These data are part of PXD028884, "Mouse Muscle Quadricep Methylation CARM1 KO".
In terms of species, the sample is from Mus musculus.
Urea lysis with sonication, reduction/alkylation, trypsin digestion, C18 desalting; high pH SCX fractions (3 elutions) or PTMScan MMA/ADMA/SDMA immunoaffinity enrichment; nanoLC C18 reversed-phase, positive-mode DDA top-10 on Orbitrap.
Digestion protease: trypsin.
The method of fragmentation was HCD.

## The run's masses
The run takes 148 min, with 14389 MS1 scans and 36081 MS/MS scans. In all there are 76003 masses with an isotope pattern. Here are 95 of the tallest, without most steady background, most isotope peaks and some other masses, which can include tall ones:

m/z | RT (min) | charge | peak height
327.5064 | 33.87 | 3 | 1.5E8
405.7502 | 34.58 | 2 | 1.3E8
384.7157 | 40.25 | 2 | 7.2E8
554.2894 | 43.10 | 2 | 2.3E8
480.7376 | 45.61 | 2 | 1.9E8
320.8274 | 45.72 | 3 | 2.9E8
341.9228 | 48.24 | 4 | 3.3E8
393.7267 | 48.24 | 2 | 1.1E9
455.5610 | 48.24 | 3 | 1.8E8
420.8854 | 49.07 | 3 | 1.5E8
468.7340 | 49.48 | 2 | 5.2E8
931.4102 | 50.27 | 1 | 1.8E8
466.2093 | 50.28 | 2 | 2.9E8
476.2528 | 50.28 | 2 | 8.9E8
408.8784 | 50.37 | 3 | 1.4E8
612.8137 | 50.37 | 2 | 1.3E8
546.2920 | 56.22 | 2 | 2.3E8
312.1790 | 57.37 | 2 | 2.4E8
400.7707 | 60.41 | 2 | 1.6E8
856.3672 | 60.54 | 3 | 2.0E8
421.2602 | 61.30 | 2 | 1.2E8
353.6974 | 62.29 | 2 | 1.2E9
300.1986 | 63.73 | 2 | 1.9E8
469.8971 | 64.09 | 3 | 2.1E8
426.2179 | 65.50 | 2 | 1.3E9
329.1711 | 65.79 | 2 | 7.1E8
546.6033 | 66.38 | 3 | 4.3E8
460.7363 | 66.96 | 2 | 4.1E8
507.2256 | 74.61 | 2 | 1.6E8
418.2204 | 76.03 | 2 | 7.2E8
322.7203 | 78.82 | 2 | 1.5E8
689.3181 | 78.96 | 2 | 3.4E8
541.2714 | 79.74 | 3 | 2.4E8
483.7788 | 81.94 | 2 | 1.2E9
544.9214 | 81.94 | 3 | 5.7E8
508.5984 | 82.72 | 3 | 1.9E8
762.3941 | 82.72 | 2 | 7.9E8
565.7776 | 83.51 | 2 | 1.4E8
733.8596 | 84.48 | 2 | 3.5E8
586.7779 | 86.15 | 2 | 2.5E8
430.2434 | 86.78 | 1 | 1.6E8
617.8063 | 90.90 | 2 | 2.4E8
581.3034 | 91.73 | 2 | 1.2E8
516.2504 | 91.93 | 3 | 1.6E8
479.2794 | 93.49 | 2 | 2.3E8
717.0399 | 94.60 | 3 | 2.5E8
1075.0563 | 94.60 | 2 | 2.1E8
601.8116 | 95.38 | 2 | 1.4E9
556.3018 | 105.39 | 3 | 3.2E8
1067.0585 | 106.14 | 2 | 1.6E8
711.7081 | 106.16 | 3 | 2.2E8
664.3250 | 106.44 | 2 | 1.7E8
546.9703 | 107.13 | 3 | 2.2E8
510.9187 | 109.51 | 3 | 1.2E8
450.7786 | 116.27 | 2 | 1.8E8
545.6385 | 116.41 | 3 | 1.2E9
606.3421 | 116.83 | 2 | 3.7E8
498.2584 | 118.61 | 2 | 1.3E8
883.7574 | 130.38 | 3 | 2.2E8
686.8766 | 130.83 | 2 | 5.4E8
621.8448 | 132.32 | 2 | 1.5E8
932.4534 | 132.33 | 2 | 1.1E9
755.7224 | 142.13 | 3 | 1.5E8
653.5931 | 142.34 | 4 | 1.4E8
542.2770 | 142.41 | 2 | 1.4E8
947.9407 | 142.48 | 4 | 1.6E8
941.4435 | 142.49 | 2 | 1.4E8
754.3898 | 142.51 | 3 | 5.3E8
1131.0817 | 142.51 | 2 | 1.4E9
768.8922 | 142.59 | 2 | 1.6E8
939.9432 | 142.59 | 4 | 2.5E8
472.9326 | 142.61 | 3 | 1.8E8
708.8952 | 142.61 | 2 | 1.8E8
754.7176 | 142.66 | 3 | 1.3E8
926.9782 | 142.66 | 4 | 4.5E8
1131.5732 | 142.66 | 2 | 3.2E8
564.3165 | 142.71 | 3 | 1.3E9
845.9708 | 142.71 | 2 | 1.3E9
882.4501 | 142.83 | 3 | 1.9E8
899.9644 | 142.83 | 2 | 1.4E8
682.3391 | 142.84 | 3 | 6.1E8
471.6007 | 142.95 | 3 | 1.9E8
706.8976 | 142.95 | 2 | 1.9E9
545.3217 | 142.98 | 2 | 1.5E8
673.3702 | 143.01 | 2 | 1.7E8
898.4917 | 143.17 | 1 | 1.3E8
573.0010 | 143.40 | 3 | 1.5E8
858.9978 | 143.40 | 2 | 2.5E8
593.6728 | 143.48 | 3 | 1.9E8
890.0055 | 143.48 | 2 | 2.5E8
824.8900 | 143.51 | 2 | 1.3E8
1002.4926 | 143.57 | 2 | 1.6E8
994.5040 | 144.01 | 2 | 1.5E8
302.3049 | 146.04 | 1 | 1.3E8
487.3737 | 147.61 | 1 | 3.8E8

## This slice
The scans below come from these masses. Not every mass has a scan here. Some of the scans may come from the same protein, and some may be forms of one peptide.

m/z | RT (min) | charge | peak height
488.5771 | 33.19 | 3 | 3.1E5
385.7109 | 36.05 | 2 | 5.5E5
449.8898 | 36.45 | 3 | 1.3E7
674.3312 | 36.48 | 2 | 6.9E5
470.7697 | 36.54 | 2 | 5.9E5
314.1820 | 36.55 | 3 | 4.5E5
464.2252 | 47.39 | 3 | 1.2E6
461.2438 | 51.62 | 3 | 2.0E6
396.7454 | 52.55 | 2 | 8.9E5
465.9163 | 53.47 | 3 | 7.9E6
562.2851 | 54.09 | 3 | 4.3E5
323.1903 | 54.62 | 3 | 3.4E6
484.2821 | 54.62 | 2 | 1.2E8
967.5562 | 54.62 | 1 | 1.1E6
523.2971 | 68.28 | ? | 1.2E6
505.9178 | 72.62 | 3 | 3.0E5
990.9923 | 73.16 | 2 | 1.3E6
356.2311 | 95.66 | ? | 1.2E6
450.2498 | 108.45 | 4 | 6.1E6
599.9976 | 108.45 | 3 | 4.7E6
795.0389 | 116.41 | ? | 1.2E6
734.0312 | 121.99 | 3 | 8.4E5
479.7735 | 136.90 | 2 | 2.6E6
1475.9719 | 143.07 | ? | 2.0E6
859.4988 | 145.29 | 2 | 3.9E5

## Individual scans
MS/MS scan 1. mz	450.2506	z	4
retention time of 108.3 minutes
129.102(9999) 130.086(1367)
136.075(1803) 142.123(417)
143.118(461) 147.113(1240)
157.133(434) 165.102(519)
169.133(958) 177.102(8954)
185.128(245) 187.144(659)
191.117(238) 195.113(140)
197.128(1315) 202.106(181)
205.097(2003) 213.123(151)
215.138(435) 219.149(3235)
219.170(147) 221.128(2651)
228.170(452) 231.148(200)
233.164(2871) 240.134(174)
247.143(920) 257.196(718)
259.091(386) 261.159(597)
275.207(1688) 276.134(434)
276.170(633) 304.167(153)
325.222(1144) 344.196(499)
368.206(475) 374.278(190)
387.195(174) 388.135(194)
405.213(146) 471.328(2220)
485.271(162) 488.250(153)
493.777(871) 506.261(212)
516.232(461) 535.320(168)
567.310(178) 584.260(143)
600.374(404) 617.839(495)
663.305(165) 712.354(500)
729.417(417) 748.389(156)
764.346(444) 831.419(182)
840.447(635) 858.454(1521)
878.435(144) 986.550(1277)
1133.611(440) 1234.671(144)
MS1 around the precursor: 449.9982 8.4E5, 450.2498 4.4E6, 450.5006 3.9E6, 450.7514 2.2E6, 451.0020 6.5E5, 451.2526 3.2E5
Candidate sequences: unassigned

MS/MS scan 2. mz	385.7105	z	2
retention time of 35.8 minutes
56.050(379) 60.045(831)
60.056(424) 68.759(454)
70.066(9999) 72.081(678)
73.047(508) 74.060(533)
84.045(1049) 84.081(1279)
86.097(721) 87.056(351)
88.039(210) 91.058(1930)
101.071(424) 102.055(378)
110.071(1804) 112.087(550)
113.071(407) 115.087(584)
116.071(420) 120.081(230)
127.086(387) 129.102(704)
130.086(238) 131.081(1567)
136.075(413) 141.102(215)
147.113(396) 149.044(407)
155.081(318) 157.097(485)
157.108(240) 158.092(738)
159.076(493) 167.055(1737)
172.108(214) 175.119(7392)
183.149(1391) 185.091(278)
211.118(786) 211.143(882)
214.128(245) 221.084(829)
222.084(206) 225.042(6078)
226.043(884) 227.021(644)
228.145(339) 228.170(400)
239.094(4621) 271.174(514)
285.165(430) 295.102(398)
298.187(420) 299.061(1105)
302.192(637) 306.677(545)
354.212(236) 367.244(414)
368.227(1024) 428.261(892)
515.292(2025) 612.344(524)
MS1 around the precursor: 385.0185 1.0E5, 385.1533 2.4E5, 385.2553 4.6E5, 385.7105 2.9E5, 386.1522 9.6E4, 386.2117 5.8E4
Candidate sequences: {"SAPSGPVR": "probable"}
Matched peaks: y1 175.119, y4 428.261, y5 515.292, y6 612.344, y6 2+ 306.677, b2 159.076, y1-H2O 157.108, y1-NH3 158.092, y3-NH3 354.212, a1 60.045, a2 131.081, imm(P) 70.066, imm(V) 72.081, imm(R-NH3) 112.087

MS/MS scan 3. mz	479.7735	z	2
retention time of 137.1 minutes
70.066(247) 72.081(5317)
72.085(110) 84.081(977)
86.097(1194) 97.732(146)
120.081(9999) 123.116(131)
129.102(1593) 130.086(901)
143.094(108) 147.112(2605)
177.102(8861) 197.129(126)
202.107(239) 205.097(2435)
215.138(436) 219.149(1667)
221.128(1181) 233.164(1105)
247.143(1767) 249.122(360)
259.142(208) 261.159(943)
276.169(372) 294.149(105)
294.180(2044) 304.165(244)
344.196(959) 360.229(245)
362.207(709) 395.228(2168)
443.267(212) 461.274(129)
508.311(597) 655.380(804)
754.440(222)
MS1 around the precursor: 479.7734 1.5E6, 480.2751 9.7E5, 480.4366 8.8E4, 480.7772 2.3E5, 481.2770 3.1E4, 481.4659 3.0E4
Candidate sequences: {"GFVFITFK": "secure"}
Matched peaks: y1 147.112, y2 294.180, y3 395.228, y4 508.311, y5 655.380, b2 205.097, b3 304.165, y1-H2O 129.102, y1-NH3 130.086, a2 177.102, a3 276.169, IT-H2O internal 197.129, IT internal 215.138, FV-CO internal 219.149, TF-CO internal 221.128, FI-CO internal 233.164, FV internal 247.143, TF internal 249.122, FI internal 261.159, FIT-H2O internal 344.196, VFI internal 360.229, FIT internal 362.207, VFIT internal 461.274, imm(V) 72.081, imm(K-NH3) 84.081, imm(L/I) 86.097, imm(F) 120.081

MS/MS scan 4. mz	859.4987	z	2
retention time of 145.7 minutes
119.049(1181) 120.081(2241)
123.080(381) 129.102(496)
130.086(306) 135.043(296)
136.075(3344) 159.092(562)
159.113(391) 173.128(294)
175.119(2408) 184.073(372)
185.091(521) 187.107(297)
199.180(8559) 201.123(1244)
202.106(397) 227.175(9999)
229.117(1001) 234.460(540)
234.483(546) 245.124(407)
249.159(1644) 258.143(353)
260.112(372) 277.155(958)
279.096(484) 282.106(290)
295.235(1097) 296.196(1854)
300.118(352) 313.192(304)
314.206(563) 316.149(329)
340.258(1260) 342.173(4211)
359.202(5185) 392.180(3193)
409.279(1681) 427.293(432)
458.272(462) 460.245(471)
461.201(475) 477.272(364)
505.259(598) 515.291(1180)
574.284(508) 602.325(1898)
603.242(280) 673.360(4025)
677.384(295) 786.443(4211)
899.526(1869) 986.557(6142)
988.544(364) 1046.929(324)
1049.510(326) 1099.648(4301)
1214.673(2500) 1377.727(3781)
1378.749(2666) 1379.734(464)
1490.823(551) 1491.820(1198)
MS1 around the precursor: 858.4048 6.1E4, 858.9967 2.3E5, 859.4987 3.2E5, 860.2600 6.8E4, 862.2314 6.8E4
Candidate sequences: no reliable match

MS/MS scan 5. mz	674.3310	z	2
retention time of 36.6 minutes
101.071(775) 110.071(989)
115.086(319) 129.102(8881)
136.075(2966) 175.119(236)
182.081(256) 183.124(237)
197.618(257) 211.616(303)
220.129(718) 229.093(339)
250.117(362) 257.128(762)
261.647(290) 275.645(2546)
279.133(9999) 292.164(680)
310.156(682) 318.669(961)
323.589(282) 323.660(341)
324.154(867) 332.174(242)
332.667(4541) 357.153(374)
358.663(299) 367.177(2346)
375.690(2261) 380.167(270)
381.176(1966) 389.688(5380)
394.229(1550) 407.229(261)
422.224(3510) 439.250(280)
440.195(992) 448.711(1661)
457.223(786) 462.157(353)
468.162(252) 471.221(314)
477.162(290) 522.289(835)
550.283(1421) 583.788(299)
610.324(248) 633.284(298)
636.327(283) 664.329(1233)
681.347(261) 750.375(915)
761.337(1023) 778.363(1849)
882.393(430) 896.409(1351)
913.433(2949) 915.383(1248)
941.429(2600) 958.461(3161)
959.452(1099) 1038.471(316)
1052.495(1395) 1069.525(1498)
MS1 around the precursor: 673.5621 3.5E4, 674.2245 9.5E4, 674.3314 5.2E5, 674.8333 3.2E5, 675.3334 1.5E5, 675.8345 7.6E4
Candidate sequences: {"R[Methyl]GGHQNNYKPY": "probable"}
Matched peaks: y1 182.081, y2 279.133, y3 407.229, b4 422.224, b5 550.283, b5 2+ 275.645, b6 664.329, b6 2+ 332.667, b7 778.363, b7 2+ 389.688, b8 941.429, b8 2+ 471.221, b9 1069.525, b10 2+ 583.788, b6-H2O 2+ 323.660, b6-NH3 2+ 324.154, b7-NH3 761.337, b7-NH3 2+ 381.176, b9-NH3 1052.495, a4 394.229, a5 522.289, a6 636.327, a7 750.375, a8 913.433, NN internal 229.093, YK internal 292.164, QNN internal 357.153, HQN internal 380.167, imm(Q) 101.071, imm(H) 110.071, imm(Y) 136.075

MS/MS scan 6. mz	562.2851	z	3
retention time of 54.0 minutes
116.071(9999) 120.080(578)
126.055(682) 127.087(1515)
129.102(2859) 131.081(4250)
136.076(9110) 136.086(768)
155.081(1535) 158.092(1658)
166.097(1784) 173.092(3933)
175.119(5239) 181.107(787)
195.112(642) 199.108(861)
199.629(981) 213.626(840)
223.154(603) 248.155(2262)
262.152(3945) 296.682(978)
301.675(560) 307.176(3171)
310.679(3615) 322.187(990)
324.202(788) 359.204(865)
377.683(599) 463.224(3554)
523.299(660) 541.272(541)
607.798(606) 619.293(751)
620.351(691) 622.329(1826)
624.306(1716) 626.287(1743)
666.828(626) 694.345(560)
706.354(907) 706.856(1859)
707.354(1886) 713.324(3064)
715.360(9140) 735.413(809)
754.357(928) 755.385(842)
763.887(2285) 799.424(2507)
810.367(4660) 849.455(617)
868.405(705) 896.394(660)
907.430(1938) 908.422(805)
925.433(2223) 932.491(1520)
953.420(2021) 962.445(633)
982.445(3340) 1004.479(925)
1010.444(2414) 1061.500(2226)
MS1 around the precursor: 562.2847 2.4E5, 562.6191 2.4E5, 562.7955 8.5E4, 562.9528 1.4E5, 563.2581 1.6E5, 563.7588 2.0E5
Candidate sequences: {"SAPPTR[Methyl]GPPPSYGGSSR": "probable"}
Matched peaks: y1 175.119, y2 262.152, y5 463.224, y6 626.287, y7 713.324, y8 810.367, y9 907.430, y10 1004.479, y11 1061.500, y13 2+ 666.828, y14 2+ 715.360, y15 2+ 763.887, y1-NH3 158.092, y12-NH3 2+ 607.798, y14-H2O 2+ 706.354, y14-NH3 2+ 706.856, y15-NH3 2+ 755.385, a2 131.081, GP-CO internal 127.087, GP internal 155.081, PP internal 195.112, PT internal 199.108, PPTR[Methyl]G internal 523.299, PPTR[Methyl]GP internal 620.351, imm(Y) 136.076, y14-NH3 2+ isotope 707.354

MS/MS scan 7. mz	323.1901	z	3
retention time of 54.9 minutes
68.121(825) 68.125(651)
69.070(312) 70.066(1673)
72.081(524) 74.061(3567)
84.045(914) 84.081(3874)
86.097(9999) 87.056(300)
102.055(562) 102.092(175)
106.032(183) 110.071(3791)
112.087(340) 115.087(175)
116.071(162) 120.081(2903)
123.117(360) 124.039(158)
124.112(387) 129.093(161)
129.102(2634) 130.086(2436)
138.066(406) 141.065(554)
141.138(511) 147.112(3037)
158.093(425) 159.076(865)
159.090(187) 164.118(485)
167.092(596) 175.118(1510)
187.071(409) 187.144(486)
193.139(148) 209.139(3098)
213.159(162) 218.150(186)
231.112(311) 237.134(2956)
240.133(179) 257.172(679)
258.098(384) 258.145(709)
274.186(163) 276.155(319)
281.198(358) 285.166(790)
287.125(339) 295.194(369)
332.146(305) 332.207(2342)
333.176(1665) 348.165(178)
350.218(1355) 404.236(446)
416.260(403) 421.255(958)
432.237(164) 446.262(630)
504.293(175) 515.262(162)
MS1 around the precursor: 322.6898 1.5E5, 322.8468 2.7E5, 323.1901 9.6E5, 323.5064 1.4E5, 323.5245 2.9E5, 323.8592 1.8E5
Candidate sequences: {"HVLATLGEK": "secure"}
Matched peaks: y1 147.112, y1 2+ 74.061, y2 276.155, y3 333.176, y3 2+ 167.092, y4 446.262, b2 237.134, b3 350.218, b4 421.255, y1-H2O 129.102, y1-NH3 130.086, y2-H2O 258.145, b3-H2O 332.207, b5-H2O 504.293, a2 209.139, GE-CO internal 159.076, GE internal 187.071, VL internal 213.159, imm(V) 72.081, imm(E-H2O) 84.045, imm(K-NH3) 84.081, imm(L/I) 86.097, imm(E) 102.055, imm(H) 110.071

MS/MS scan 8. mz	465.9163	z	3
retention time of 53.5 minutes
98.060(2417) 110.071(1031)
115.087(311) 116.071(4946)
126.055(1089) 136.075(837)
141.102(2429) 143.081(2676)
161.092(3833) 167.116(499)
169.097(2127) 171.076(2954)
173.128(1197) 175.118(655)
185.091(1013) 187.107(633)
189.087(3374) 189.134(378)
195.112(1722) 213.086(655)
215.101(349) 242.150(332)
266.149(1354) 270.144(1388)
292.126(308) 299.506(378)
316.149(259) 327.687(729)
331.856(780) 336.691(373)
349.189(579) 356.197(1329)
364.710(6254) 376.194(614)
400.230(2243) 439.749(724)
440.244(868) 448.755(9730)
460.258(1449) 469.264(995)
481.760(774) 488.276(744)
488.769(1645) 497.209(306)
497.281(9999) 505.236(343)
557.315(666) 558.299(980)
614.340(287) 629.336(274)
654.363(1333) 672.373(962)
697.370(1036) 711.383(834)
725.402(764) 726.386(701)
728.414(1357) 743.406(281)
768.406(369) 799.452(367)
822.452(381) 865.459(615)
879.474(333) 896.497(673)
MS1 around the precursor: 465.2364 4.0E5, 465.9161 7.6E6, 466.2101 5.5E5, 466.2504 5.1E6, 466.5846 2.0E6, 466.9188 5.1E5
Candidate sequences: {"STVDPPAPSAGR[Methyl]GR[Methyl]": "outside chance"}
Matched peaks: y1 189.134, y7 728.414, y7 2+ 364.710, y8 799.452, y8 2+ 400.230, y9 896.497, y9 2+ 448.755, y10 2+ 497.281, b2 189.087, y6-NH3 614.340, y7-NH3 711.383, y7-NH3 2+ 356.197, y9-NH3 879.474, y9-H2O 2+ 439.749, y9-NH3 2+ 440.244, y10-H2O 2+ 488.276, y10-NH3 2+ 488.769, b2-H2O 171.076, b3-H2O 270.144, a2 161.092, PA-CO internal 141.102, PP-CO internal 167.116, PA internal 169.097, PS internal 185.091, VD-CO internal 187.107, PP internal 195.112, DP internal 213.086, VD internal 215.101, PPA internal 266.149, TVD internal 316.149

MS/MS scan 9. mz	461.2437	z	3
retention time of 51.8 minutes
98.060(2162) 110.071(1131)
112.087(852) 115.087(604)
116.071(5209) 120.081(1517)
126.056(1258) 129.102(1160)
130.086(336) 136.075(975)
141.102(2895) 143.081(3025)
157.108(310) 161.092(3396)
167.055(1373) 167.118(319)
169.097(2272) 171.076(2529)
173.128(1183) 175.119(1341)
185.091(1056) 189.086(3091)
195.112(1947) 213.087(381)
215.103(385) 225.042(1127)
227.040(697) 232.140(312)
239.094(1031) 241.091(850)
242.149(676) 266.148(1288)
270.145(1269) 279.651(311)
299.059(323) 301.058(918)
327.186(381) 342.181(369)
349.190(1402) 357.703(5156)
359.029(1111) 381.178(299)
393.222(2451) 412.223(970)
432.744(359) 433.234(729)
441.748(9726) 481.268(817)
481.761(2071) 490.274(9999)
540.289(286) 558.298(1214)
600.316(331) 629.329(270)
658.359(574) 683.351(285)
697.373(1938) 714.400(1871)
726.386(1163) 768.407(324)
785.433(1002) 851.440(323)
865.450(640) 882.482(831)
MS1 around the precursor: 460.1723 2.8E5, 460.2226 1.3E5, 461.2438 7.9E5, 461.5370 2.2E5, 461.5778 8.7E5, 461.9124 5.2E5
Candidate sequences: {"STVDPPAPSAGR[Methyl]GR": "probable"}
Matched peaks: y1 175.119, y2 232.140, y7 714.400, y7 2+ 357.703, y8 785.433, y8 2+ 393.222, y9 882.482, y9 2+ 441.748, y10 2+ 490.274, b2 189.086, y1-H2O 157.108, y6-NH3 600.316, y7-NH3 697.373, y7-NH3 2+ 349.190, y8-NH3 768.407, y9-H2O 2+ 432.744, y9-NH3 2+ 433.234, y10-H2O 2+ 481.268, y10-NH3 2+ 481.761, b2-H2O 171.076, b3-H2O 270.145, a2 161.092, PA-CO internal 141.102, PP-CO internal 167.118, PA internal 169.097, PS internal 185.091, PP internal 195.112, DP internal 213.087, VD internal 215.103, PPA internal 266.148, DPPA internal 381.178, PSAGR[Methyl]G internal 540.289, imm(R-NH3) 112.087

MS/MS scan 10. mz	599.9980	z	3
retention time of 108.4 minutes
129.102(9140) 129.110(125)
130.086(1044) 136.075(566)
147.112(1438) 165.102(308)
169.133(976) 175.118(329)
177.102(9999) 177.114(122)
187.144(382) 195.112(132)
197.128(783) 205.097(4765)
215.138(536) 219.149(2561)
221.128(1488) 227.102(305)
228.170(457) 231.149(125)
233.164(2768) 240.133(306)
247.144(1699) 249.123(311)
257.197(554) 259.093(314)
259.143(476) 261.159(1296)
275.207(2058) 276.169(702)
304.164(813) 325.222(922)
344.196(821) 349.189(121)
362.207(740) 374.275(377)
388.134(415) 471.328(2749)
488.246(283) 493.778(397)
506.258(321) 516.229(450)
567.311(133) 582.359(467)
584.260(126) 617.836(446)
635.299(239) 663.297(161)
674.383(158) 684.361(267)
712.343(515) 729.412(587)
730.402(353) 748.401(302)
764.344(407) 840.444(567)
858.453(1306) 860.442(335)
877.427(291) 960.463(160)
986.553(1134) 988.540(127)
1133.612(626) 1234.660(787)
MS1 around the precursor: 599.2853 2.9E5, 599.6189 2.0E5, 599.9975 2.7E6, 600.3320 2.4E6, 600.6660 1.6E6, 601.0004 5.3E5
Against scan 3, this peptide measures about 839.44 Da heavier. Shared peaks include scan 3's b2, b3 and y1. Shifted by that mass: that scan's y2 to 1133.612 (y9 here), y3 to 1234.660 (y10 here).
Candidate sequences: {"GFVFITFKEED[Methyl]PVKK": "favoured", "GFVFITFKEE[Methyl]DPVKK": "outside chance"}
Same sequence; the site is what is uncertain.
Matched peaks (best match): y1 147.112, y2 275.207, y3 374.275, y4 471.328, y6 729.412, y7 858.453, y8 986.553, y8 2+ 493.778, y9 1133.612, y9 2+ 567.311, y10 1234.660, y10 2+ 617.836, y11 2+ 674.383, b2 205.097, b3 304.164, y1-H2O 129.102, y1-NH3 130.086, y2-H2O 257.197, y5-H2O 582.359, y7-H2O 840.444, a2 177.102, a3 276.169, PV-CO internal 169.133, IT-CO internal 187.144, PV internal 197.128, IT internal 215.138, FV-CO internal 219.149, TF-CO internal 221.128, D[Methyl]P internal 227.102, VK internal 228.170, FI-CO internal 233.164, FV internal 247.144, TF internal 249.123, EE internal 259.093, FI internal 261.159, PVK internal 325.222, FIT-H2O internal 344.196, FIT internal 362.207, EED[Methyl] internal 388.134, TFKE internal 506.258, KEED[Methyl] internal 516.229

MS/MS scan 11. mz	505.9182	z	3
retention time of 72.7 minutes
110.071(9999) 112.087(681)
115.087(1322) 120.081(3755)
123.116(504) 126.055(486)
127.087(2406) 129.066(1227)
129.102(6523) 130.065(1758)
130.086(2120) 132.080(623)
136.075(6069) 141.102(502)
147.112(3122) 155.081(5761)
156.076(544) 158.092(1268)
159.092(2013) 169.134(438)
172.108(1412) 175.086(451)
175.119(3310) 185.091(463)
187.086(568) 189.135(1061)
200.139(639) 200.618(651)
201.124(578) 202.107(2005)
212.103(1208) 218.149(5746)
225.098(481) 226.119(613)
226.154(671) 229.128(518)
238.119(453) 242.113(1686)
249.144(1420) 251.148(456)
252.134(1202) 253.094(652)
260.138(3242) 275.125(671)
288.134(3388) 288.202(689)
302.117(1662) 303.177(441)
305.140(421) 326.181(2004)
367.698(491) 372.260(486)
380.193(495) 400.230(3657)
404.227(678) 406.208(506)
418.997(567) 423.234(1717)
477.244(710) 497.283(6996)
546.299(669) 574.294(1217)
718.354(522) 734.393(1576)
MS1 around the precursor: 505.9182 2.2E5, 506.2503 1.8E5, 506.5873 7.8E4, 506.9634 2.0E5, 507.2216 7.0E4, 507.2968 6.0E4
Candidate sequences: {"SGPPGPPGAPGM[Oxidation]PPGGR[Methyl]": "outside chance", "SGPPGPPGAP[Oxidation]GMPPGGR[Methyl]": "outside chance"}
Same sequence; the site is what is uncertain.
Matched peaks (best match): y1 189.135, y3 303.177, y4 400.230, y4 2+ 200.618, y5 497.283, y5 2+ 249.144, b3 242.113, b9 718.354, y1-NH3 172.108, y2-NH3 229.128, y8-CH4SO 734.393

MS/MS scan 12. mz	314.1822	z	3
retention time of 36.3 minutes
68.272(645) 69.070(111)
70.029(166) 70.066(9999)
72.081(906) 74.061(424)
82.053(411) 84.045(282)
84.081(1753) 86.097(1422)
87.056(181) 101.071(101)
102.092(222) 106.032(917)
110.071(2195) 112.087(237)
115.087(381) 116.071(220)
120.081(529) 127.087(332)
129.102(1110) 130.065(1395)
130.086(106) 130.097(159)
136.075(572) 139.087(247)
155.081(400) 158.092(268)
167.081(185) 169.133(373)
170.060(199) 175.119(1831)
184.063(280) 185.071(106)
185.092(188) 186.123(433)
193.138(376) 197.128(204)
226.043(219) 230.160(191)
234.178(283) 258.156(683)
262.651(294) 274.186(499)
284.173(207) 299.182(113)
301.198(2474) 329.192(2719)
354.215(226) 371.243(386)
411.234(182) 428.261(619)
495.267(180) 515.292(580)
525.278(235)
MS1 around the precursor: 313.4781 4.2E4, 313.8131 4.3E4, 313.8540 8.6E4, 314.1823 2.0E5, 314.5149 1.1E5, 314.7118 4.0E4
Relative to scan 2, this peptide measures about 170.12 Da heavier. Shared peaks include that scan's y1, y4 and y5. Shifted by that mass: that scan's b2 to 329.192 (b3 here).
Candidate sequences: {"R[Methyl]SAPSGPVR": "probable"}
Matched peaks: y1 175.119, y2 274.186, y3 371.243, y3 2+ 186.123, y4 428.261, y5 515.292, b2 258.156, b3 329.192, y1-NH3 158.092, y3-NH3 354.215, y4-NH3 411.234, b5-H2O 495.267, a2 230.160, a3 301.198, GP-CO internal 127.087, GP internal 155.081, PS-H2O internal 167.081, PV-CO internal 169.133, PS internal 185.092, PV internal 197.128, imm(P) 70.066, imm(V) 72.081, imm(R-NH3) 112.087

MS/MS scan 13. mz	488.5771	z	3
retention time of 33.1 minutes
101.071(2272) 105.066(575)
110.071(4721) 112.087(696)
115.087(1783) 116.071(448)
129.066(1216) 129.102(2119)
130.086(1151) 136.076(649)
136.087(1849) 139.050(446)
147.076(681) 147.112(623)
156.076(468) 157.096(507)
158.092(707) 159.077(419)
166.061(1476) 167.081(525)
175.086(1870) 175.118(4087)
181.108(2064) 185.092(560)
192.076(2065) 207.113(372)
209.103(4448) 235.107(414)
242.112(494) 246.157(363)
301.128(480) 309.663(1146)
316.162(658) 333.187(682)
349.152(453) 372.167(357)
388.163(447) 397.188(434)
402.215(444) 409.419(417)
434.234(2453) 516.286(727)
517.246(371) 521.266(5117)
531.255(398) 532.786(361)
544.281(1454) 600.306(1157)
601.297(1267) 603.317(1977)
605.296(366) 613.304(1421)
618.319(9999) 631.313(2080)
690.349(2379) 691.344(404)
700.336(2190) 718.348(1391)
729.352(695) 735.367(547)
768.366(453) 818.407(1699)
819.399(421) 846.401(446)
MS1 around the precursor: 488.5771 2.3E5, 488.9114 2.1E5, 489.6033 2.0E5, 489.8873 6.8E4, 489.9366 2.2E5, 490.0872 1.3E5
Candidate sequences: {"TAR[Methyl]GGSSSQPSTSAR": "favoured"}
Matched peaks: y1 175.118, y2 246.157, y3 333.187, y4 434.234, y5 521.266, y6 618.319, y6 2+ 309.663, b6 544.281, b7 631.313, b7 2+ 316.162, b8 718.348, b9 846.401, y1-NH3 158.092, y6-H2O 600.306, y6-NH3 601.297, y7-NH3 729.352, b7-H2O 613.304, b8-H2O 700.336, a6 516.286, a7 603.317, a8 690.349, a9 818.407, PS-CO internal 157.096, SA internal 159.077, PS-H2O internal 167.081, PS internal 185.092, imm(Q) 101.071, imm(R-NH3) 112.087

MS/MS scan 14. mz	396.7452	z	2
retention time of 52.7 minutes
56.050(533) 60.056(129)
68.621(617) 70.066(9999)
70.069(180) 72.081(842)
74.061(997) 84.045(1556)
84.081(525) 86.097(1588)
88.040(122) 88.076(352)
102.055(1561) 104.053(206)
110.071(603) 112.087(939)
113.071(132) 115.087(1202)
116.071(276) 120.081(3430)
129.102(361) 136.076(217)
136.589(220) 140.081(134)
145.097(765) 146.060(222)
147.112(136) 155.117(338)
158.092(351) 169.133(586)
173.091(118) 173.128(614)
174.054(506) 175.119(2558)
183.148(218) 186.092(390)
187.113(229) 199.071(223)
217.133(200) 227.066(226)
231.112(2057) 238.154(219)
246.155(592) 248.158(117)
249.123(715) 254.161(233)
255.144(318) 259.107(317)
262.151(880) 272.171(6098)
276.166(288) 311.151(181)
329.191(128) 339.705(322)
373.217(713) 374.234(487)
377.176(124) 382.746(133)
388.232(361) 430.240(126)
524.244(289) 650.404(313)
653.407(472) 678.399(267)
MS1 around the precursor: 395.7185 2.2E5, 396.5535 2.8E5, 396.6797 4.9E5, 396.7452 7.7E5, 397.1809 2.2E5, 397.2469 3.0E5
Candidate sequences: {"RPLPGPR": "probable"}
Matched peaks: y1 175.119, y2 272.171, y3 329.191, b2 254.161, y1-NH3 158.092, y2-NH3 255.144, p-NH3 2+ 388.232, imm(P) 70.066, imm(L/I) 86.097, imm(R-NH3) 112.087

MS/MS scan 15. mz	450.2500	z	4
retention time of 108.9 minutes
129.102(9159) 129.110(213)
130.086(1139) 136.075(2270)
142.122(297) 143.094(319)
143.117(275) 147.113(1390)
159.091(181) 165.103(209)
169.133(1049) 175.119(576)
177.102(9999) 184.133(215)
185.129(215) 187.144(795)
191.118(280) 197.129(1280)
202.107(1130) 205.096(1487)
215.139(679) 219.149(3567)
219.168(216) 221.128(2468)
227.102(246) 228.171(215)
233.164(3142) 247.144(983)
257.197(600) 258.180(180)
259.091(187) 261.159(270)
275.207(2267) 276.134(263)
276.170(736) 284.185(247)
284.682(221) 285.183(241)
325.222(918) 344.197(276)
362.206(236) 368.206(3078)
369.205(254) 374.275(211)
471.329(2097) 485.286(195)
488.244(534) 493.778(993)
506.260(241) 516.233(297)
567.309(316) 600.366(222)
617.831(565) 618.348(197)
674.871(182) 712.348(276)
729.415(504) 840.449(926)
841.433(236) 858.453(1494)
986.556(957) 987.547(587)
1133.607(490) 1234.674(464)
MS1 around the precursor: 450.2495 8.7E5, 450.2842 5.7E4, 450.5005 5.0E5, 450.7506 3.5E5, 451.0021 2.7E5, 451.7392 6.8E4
Candidate sequences: unassigned

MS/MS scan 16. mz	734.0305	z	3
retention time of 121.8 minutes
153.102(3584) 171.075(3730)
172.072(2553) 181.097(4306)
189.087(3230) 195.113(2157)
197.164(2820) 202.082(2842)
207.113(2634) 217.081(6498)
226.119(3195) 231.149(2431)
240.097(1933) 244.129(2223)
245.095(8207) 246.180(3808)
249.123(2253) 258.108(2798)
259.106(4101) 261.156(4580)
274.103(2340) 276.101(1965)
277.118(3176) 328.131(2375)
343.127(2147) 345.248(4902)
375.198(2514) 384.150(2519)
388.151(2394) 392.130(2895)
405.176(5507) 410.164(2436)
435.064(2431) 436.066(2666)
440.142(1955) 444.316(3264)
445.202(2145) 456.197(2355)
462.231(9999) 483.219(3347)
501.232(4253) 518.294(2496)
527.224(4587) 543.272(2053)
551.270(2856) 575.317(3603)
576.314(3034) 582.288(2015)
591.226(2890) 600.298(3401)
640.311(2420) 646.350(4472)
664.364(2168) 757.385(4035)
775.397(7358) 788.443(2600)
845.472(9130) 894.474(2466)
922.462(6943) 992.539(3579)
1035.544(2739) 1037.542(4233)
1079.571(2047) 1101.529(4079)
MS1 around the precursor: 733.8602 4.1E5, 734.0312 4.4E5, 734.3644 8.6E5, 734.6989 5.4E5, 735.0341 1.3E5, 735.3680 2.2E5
Candidate sequences: {"KIEFEQFLPM[Oxidation]M[Oxidation]QAISNNK": "secure"}
Matched peaks: y2 261.156, y3 375.198, y4 462.231, y5 575.317, y6 646.350, b4 518.294, b6 775.397, b7 922.462, b8 1035.544, b10 2+ 640.311, y2-NH3 244.129, y4-NH3 445.202, y10-CH4SO 1101.529, b6-H2O 757.385, a7 894.474, PM[Oxidation]M[Oxidation] internal 392.130, FEQ internal 405.176, PM[Oxidation]M[Oxidation]QA internal 591.226

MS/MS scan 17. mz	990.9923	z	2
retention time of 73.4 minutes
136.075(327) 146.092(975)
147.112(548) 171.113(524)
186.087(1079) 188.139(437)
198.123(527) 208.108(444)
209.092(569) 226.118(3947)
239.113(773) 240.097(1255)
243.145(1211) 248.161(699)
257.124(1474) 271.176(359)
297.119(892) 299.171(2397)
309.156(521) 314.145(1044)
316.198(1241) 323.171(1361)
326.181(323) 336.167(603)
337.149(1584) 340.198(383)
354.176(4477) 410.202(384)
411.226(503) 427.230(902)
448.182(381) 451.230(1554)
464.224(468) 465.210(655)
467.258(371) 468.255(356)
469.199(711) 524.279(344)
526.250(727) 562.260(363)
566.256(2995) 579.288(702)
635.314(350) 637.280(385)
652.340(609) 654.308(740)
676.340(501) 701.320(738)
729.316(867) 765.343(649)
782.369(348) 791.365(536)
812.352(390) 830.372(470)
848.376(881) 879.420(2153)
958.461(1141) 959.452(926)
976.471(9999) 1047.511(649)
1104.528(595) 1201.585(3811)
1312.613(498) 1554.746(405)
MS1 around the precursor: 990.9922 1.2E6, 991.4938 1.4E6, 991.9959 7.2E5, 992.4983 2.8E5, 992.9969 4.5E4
Candidate sequences: {"IGQQPQQPGAPPQQDYTK": "secure"}
Matched peaks: y1 147.112, y2 248.161, y3 411.226, y4 526.250, y5 654.308, y6 782.369, y7 879.420, y8 976.471, y9 1047.511, y10 1104.528, y11 1201.585, y14 1554.746, b2 171.113, b3 299.171, b4 427.230, b5 524.279, b6 652.340, y5-NH3 637.280, y6-NH3 765.343, y8-H2O 958.461, y8-NH3 959.452, y12-NH3 1312.613, b4-NH3 410.202, b6-NH3 635.314, a3 271.176, GQ internal 186.087, QP-CO internal 198.123, QP internal 226.118, QQ internal 257.124, GQQ internal 314.145, PPQ internal 323.171, QQP internal 354.176, PQQP internal 451.230, PPQQD internal 566.256, PQQPGA internal 579.288, PPQQDY internal 729.316, imm(Y) 136.075

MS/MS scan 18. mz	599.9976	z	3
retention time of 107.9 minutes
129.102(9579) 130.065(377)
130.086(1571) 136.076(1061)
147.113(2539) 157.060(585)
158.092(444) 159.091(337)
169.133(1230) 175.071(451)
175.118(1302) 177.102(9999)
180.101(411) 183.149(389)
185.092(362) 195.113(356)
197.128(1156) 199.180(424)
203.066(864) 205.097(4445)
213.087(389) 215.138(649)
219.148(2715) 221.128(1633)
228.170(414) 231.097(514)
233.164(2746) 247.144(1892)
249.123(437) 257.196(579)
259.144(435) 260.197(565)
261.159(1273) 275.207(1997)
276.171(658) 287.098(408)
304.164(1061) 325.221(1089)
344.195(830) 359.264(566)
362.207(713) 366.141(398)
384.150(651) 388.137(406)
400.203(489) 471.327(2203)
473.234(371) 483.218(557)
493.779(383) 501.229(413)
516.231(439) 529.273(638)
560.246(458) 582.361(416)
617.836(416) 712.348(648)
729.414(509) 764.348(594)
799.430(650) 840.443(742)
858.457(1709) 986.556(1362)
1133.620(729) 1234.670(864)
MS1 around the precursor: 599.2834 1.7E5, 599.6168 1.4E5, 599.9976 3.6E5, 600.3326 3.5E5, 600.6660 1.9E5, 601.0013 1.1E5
Compared with scan 3, this peptide measures about 839.44 Da heavier. The peaks in common include that scan's b2, b3 and y1. Shifted by that mass: scan 3's y2 to 1133.620 (y9 here), y3 to 1234.670 (y10 here).
Candidate sequences: {"GFVFITFKEED[Methyl]PVKK": "favoured", "GFVFITFKEE[Methyl]DPVKK": "outside chance"}
Same sequence; the site is what is uncertain.
Matched peaks (best match): y1 147.113, y2 275.207, y4 471.327, y6 729.414, y7 858.457, y8 986.556, y8 2+ 493.779, y9 1133.620, y10 1234.670, y10 2+ 617.836, b2 205.097, b3 304.164, y1-H2O 129.102, y1-NH3 130.086, y2-H2O 257.196, y5-H2O 582.361, y7-H2O 840.443, a2 177.102, a3 276.171, PV-CO internal 169.133, PV internal 197.128, IT internal 215.138, FV-CO internal 219.148, TF-CO internal 221.128, VK internal 228.170, FI-CO internal 233.164, FV internal 247.144, TF internal 249.123, FI internal 261.159, PVK internal 325.221, FIT-H2O internal 344.195, FIT internal 362.207, EED[Methyl] internal 388.137, KEED[Methyl] internal 516.231

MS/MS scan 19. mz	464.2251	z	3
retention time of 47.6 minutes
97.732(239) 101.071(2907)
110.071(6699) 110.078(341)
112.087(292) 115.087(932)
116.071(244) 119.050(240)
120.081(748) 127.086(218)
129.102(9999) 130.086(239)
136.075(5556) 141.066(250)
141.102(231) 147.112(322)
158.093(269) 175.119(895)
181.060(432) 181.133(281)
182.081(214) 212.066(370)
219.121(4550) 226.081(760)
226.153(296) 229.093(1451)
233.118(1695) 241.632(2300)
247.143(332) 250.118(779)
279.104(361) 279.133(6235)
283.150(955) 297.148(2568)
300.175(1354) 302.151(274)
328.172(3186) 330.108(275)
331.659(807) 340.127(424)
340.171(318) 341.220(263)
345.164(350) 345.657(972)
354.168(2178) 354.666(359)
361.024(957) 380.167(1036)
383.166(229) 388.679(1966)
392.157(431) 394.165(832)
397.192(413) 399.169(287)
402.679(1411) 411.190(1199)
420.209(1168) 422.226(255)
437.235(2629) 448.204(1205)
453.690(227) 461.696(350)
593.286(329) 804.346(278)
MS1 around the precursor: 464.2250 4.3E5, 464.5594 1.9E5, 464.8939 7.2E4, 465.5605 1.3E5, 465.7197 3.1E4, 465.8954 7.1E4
Relative to scan 5, this peptide measures about 43.01 Da heavier. Recurring here: that scan's y1 and y2. Shifted by that mass, divided by the ion's charge: scan 5's b5 to 593.286, b5 2+ to 297.148, b6 2+ to 354.168, b7 2+ to 411.190.
Candidate sequences: {"[Carbamidomethyl]-RGGHQNNYKPY": "uncertain", "RGGH[Carbamidomethyl]QNNYKPY": "outside chance"}
Same sequence; the site is what is uncertain.
Matched peaks (best match): y1 182.081, y2 279.133, b3 328.172, b4 2+ 233.118, b5 593.286, b5 2+ 297.148, b6 2+ 354.168, b7 2+ 411.190, b4-NH3 448.204, b6-H2O 2+ 345.164, b6-NH3 2+ 345.657, b7-NH3 804.346, b7-NH3 2+ 402.679, a3 300.175, KP internal 226.153, NN internal 229.093, HQN internal 380.167, NNY internal 392.157, imm(Q) 101.071, imm(H) 110.071, imm(R-NH3) 112.087, imm(Y) 136.075

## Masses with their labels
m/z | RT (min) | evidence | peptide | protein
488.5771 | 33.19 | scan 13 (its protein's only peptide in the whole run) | TAR[Methyl]GGSSSQPSTSAR (uncertain) | Uhrf2, if the peptide is right (rests on one peptide)
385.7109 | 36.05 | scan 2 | SAPSGPVR | Rbmx
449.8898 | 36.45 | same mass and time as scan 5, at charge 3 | R[Methyl]GGHQNNYKPY | Hnrnpab
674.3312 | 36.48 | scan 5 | R[Methyl]GGHQNNYKPY | Hnrnpab
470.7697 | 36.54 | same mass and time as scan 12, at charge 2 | R[Methyl]SAPSGPVR | Rbmx
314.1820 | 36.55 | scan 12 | R[Methyl]SAPSGPVR | Rbmx
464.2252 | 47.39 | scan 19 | [Carbamidomethyl]-RGGHQNNYKPY (uncertain) | Hnrnpab, if the peptide is right
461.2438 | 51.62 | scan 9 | STVDPPAPSAGR[Methyl]GR | Cct7
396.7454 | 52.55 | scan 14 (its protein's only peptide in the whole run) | RPLPGPR | Katna1 (rests on one peptide)
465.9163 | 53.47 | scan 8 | STVDPPAPSAGR[Methyl]GR[Methyl] (only a guess) | Cct7, if the peptide is right
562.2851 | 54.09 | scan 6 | SAPPTR[Methyl]GPPPSYGGSSR | Rbmx (or a close relative)
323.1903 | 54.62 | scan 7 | HVLATLGEK | Myl1 (or a close relative)
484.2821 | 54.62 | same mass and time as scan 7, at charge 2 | HVLATLGEK | Myl1 (or a close relative)
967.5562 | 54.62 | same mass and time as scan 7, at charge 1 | HVLATLGEK | Myl1 (or a close relative)
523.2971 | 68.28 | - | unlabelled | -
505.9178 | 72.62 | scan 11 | SGPPGPPGAPGM[Oxidation]PPGGR[Methyl] (only a guess) | Khsrp, if the peptide is right
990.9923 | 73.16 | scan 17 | IGQQPQQPGAPPQQDYTK | Khsrp
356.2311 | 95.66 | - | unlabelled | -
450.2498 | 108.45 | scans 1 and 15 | unlabelled | -
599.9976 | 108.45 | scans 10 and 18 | GFVFITFKEED[Methyl]PVKK (site uncertain) | Hnrnpab
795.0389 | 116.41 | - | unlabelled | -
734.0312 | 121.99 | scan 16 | KIEFEQFLPM[Oxidation]M[Oxidation]QAISNNK | Myl1
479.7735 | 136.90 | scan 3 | GFVFITFK | Hnrnpab
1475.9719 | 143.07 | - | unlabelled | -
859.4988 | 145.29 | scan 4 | unlabelled | -

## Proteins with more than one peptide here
- Scans 2, 6 and 12: 3 peptides of RNA-binding motif protein, X chromosome (Rbmx, Q9WV02). These scans cover residues 164-172 and 293-309 of its 391 residues. 1 of the peptides could also come from a close relative.
- Scans 3, 5, 10 and 18: 3 peptides of Heterogeneous nuclear ribonucleoprotein A/B (Hnrnpab, Q99020). These scans cover residues 201-215 and 275-285 of its 285 residues. Scan 19 may belong here too.
- Scans 7 and 16: 2 peptides of Myosin light chain 1/3, skeletal muscle isoform (Myl1, P05977). These scans cover residues 101-118 and 148-156 of its 188 residues. 1 of the peptides could also come from a close relative.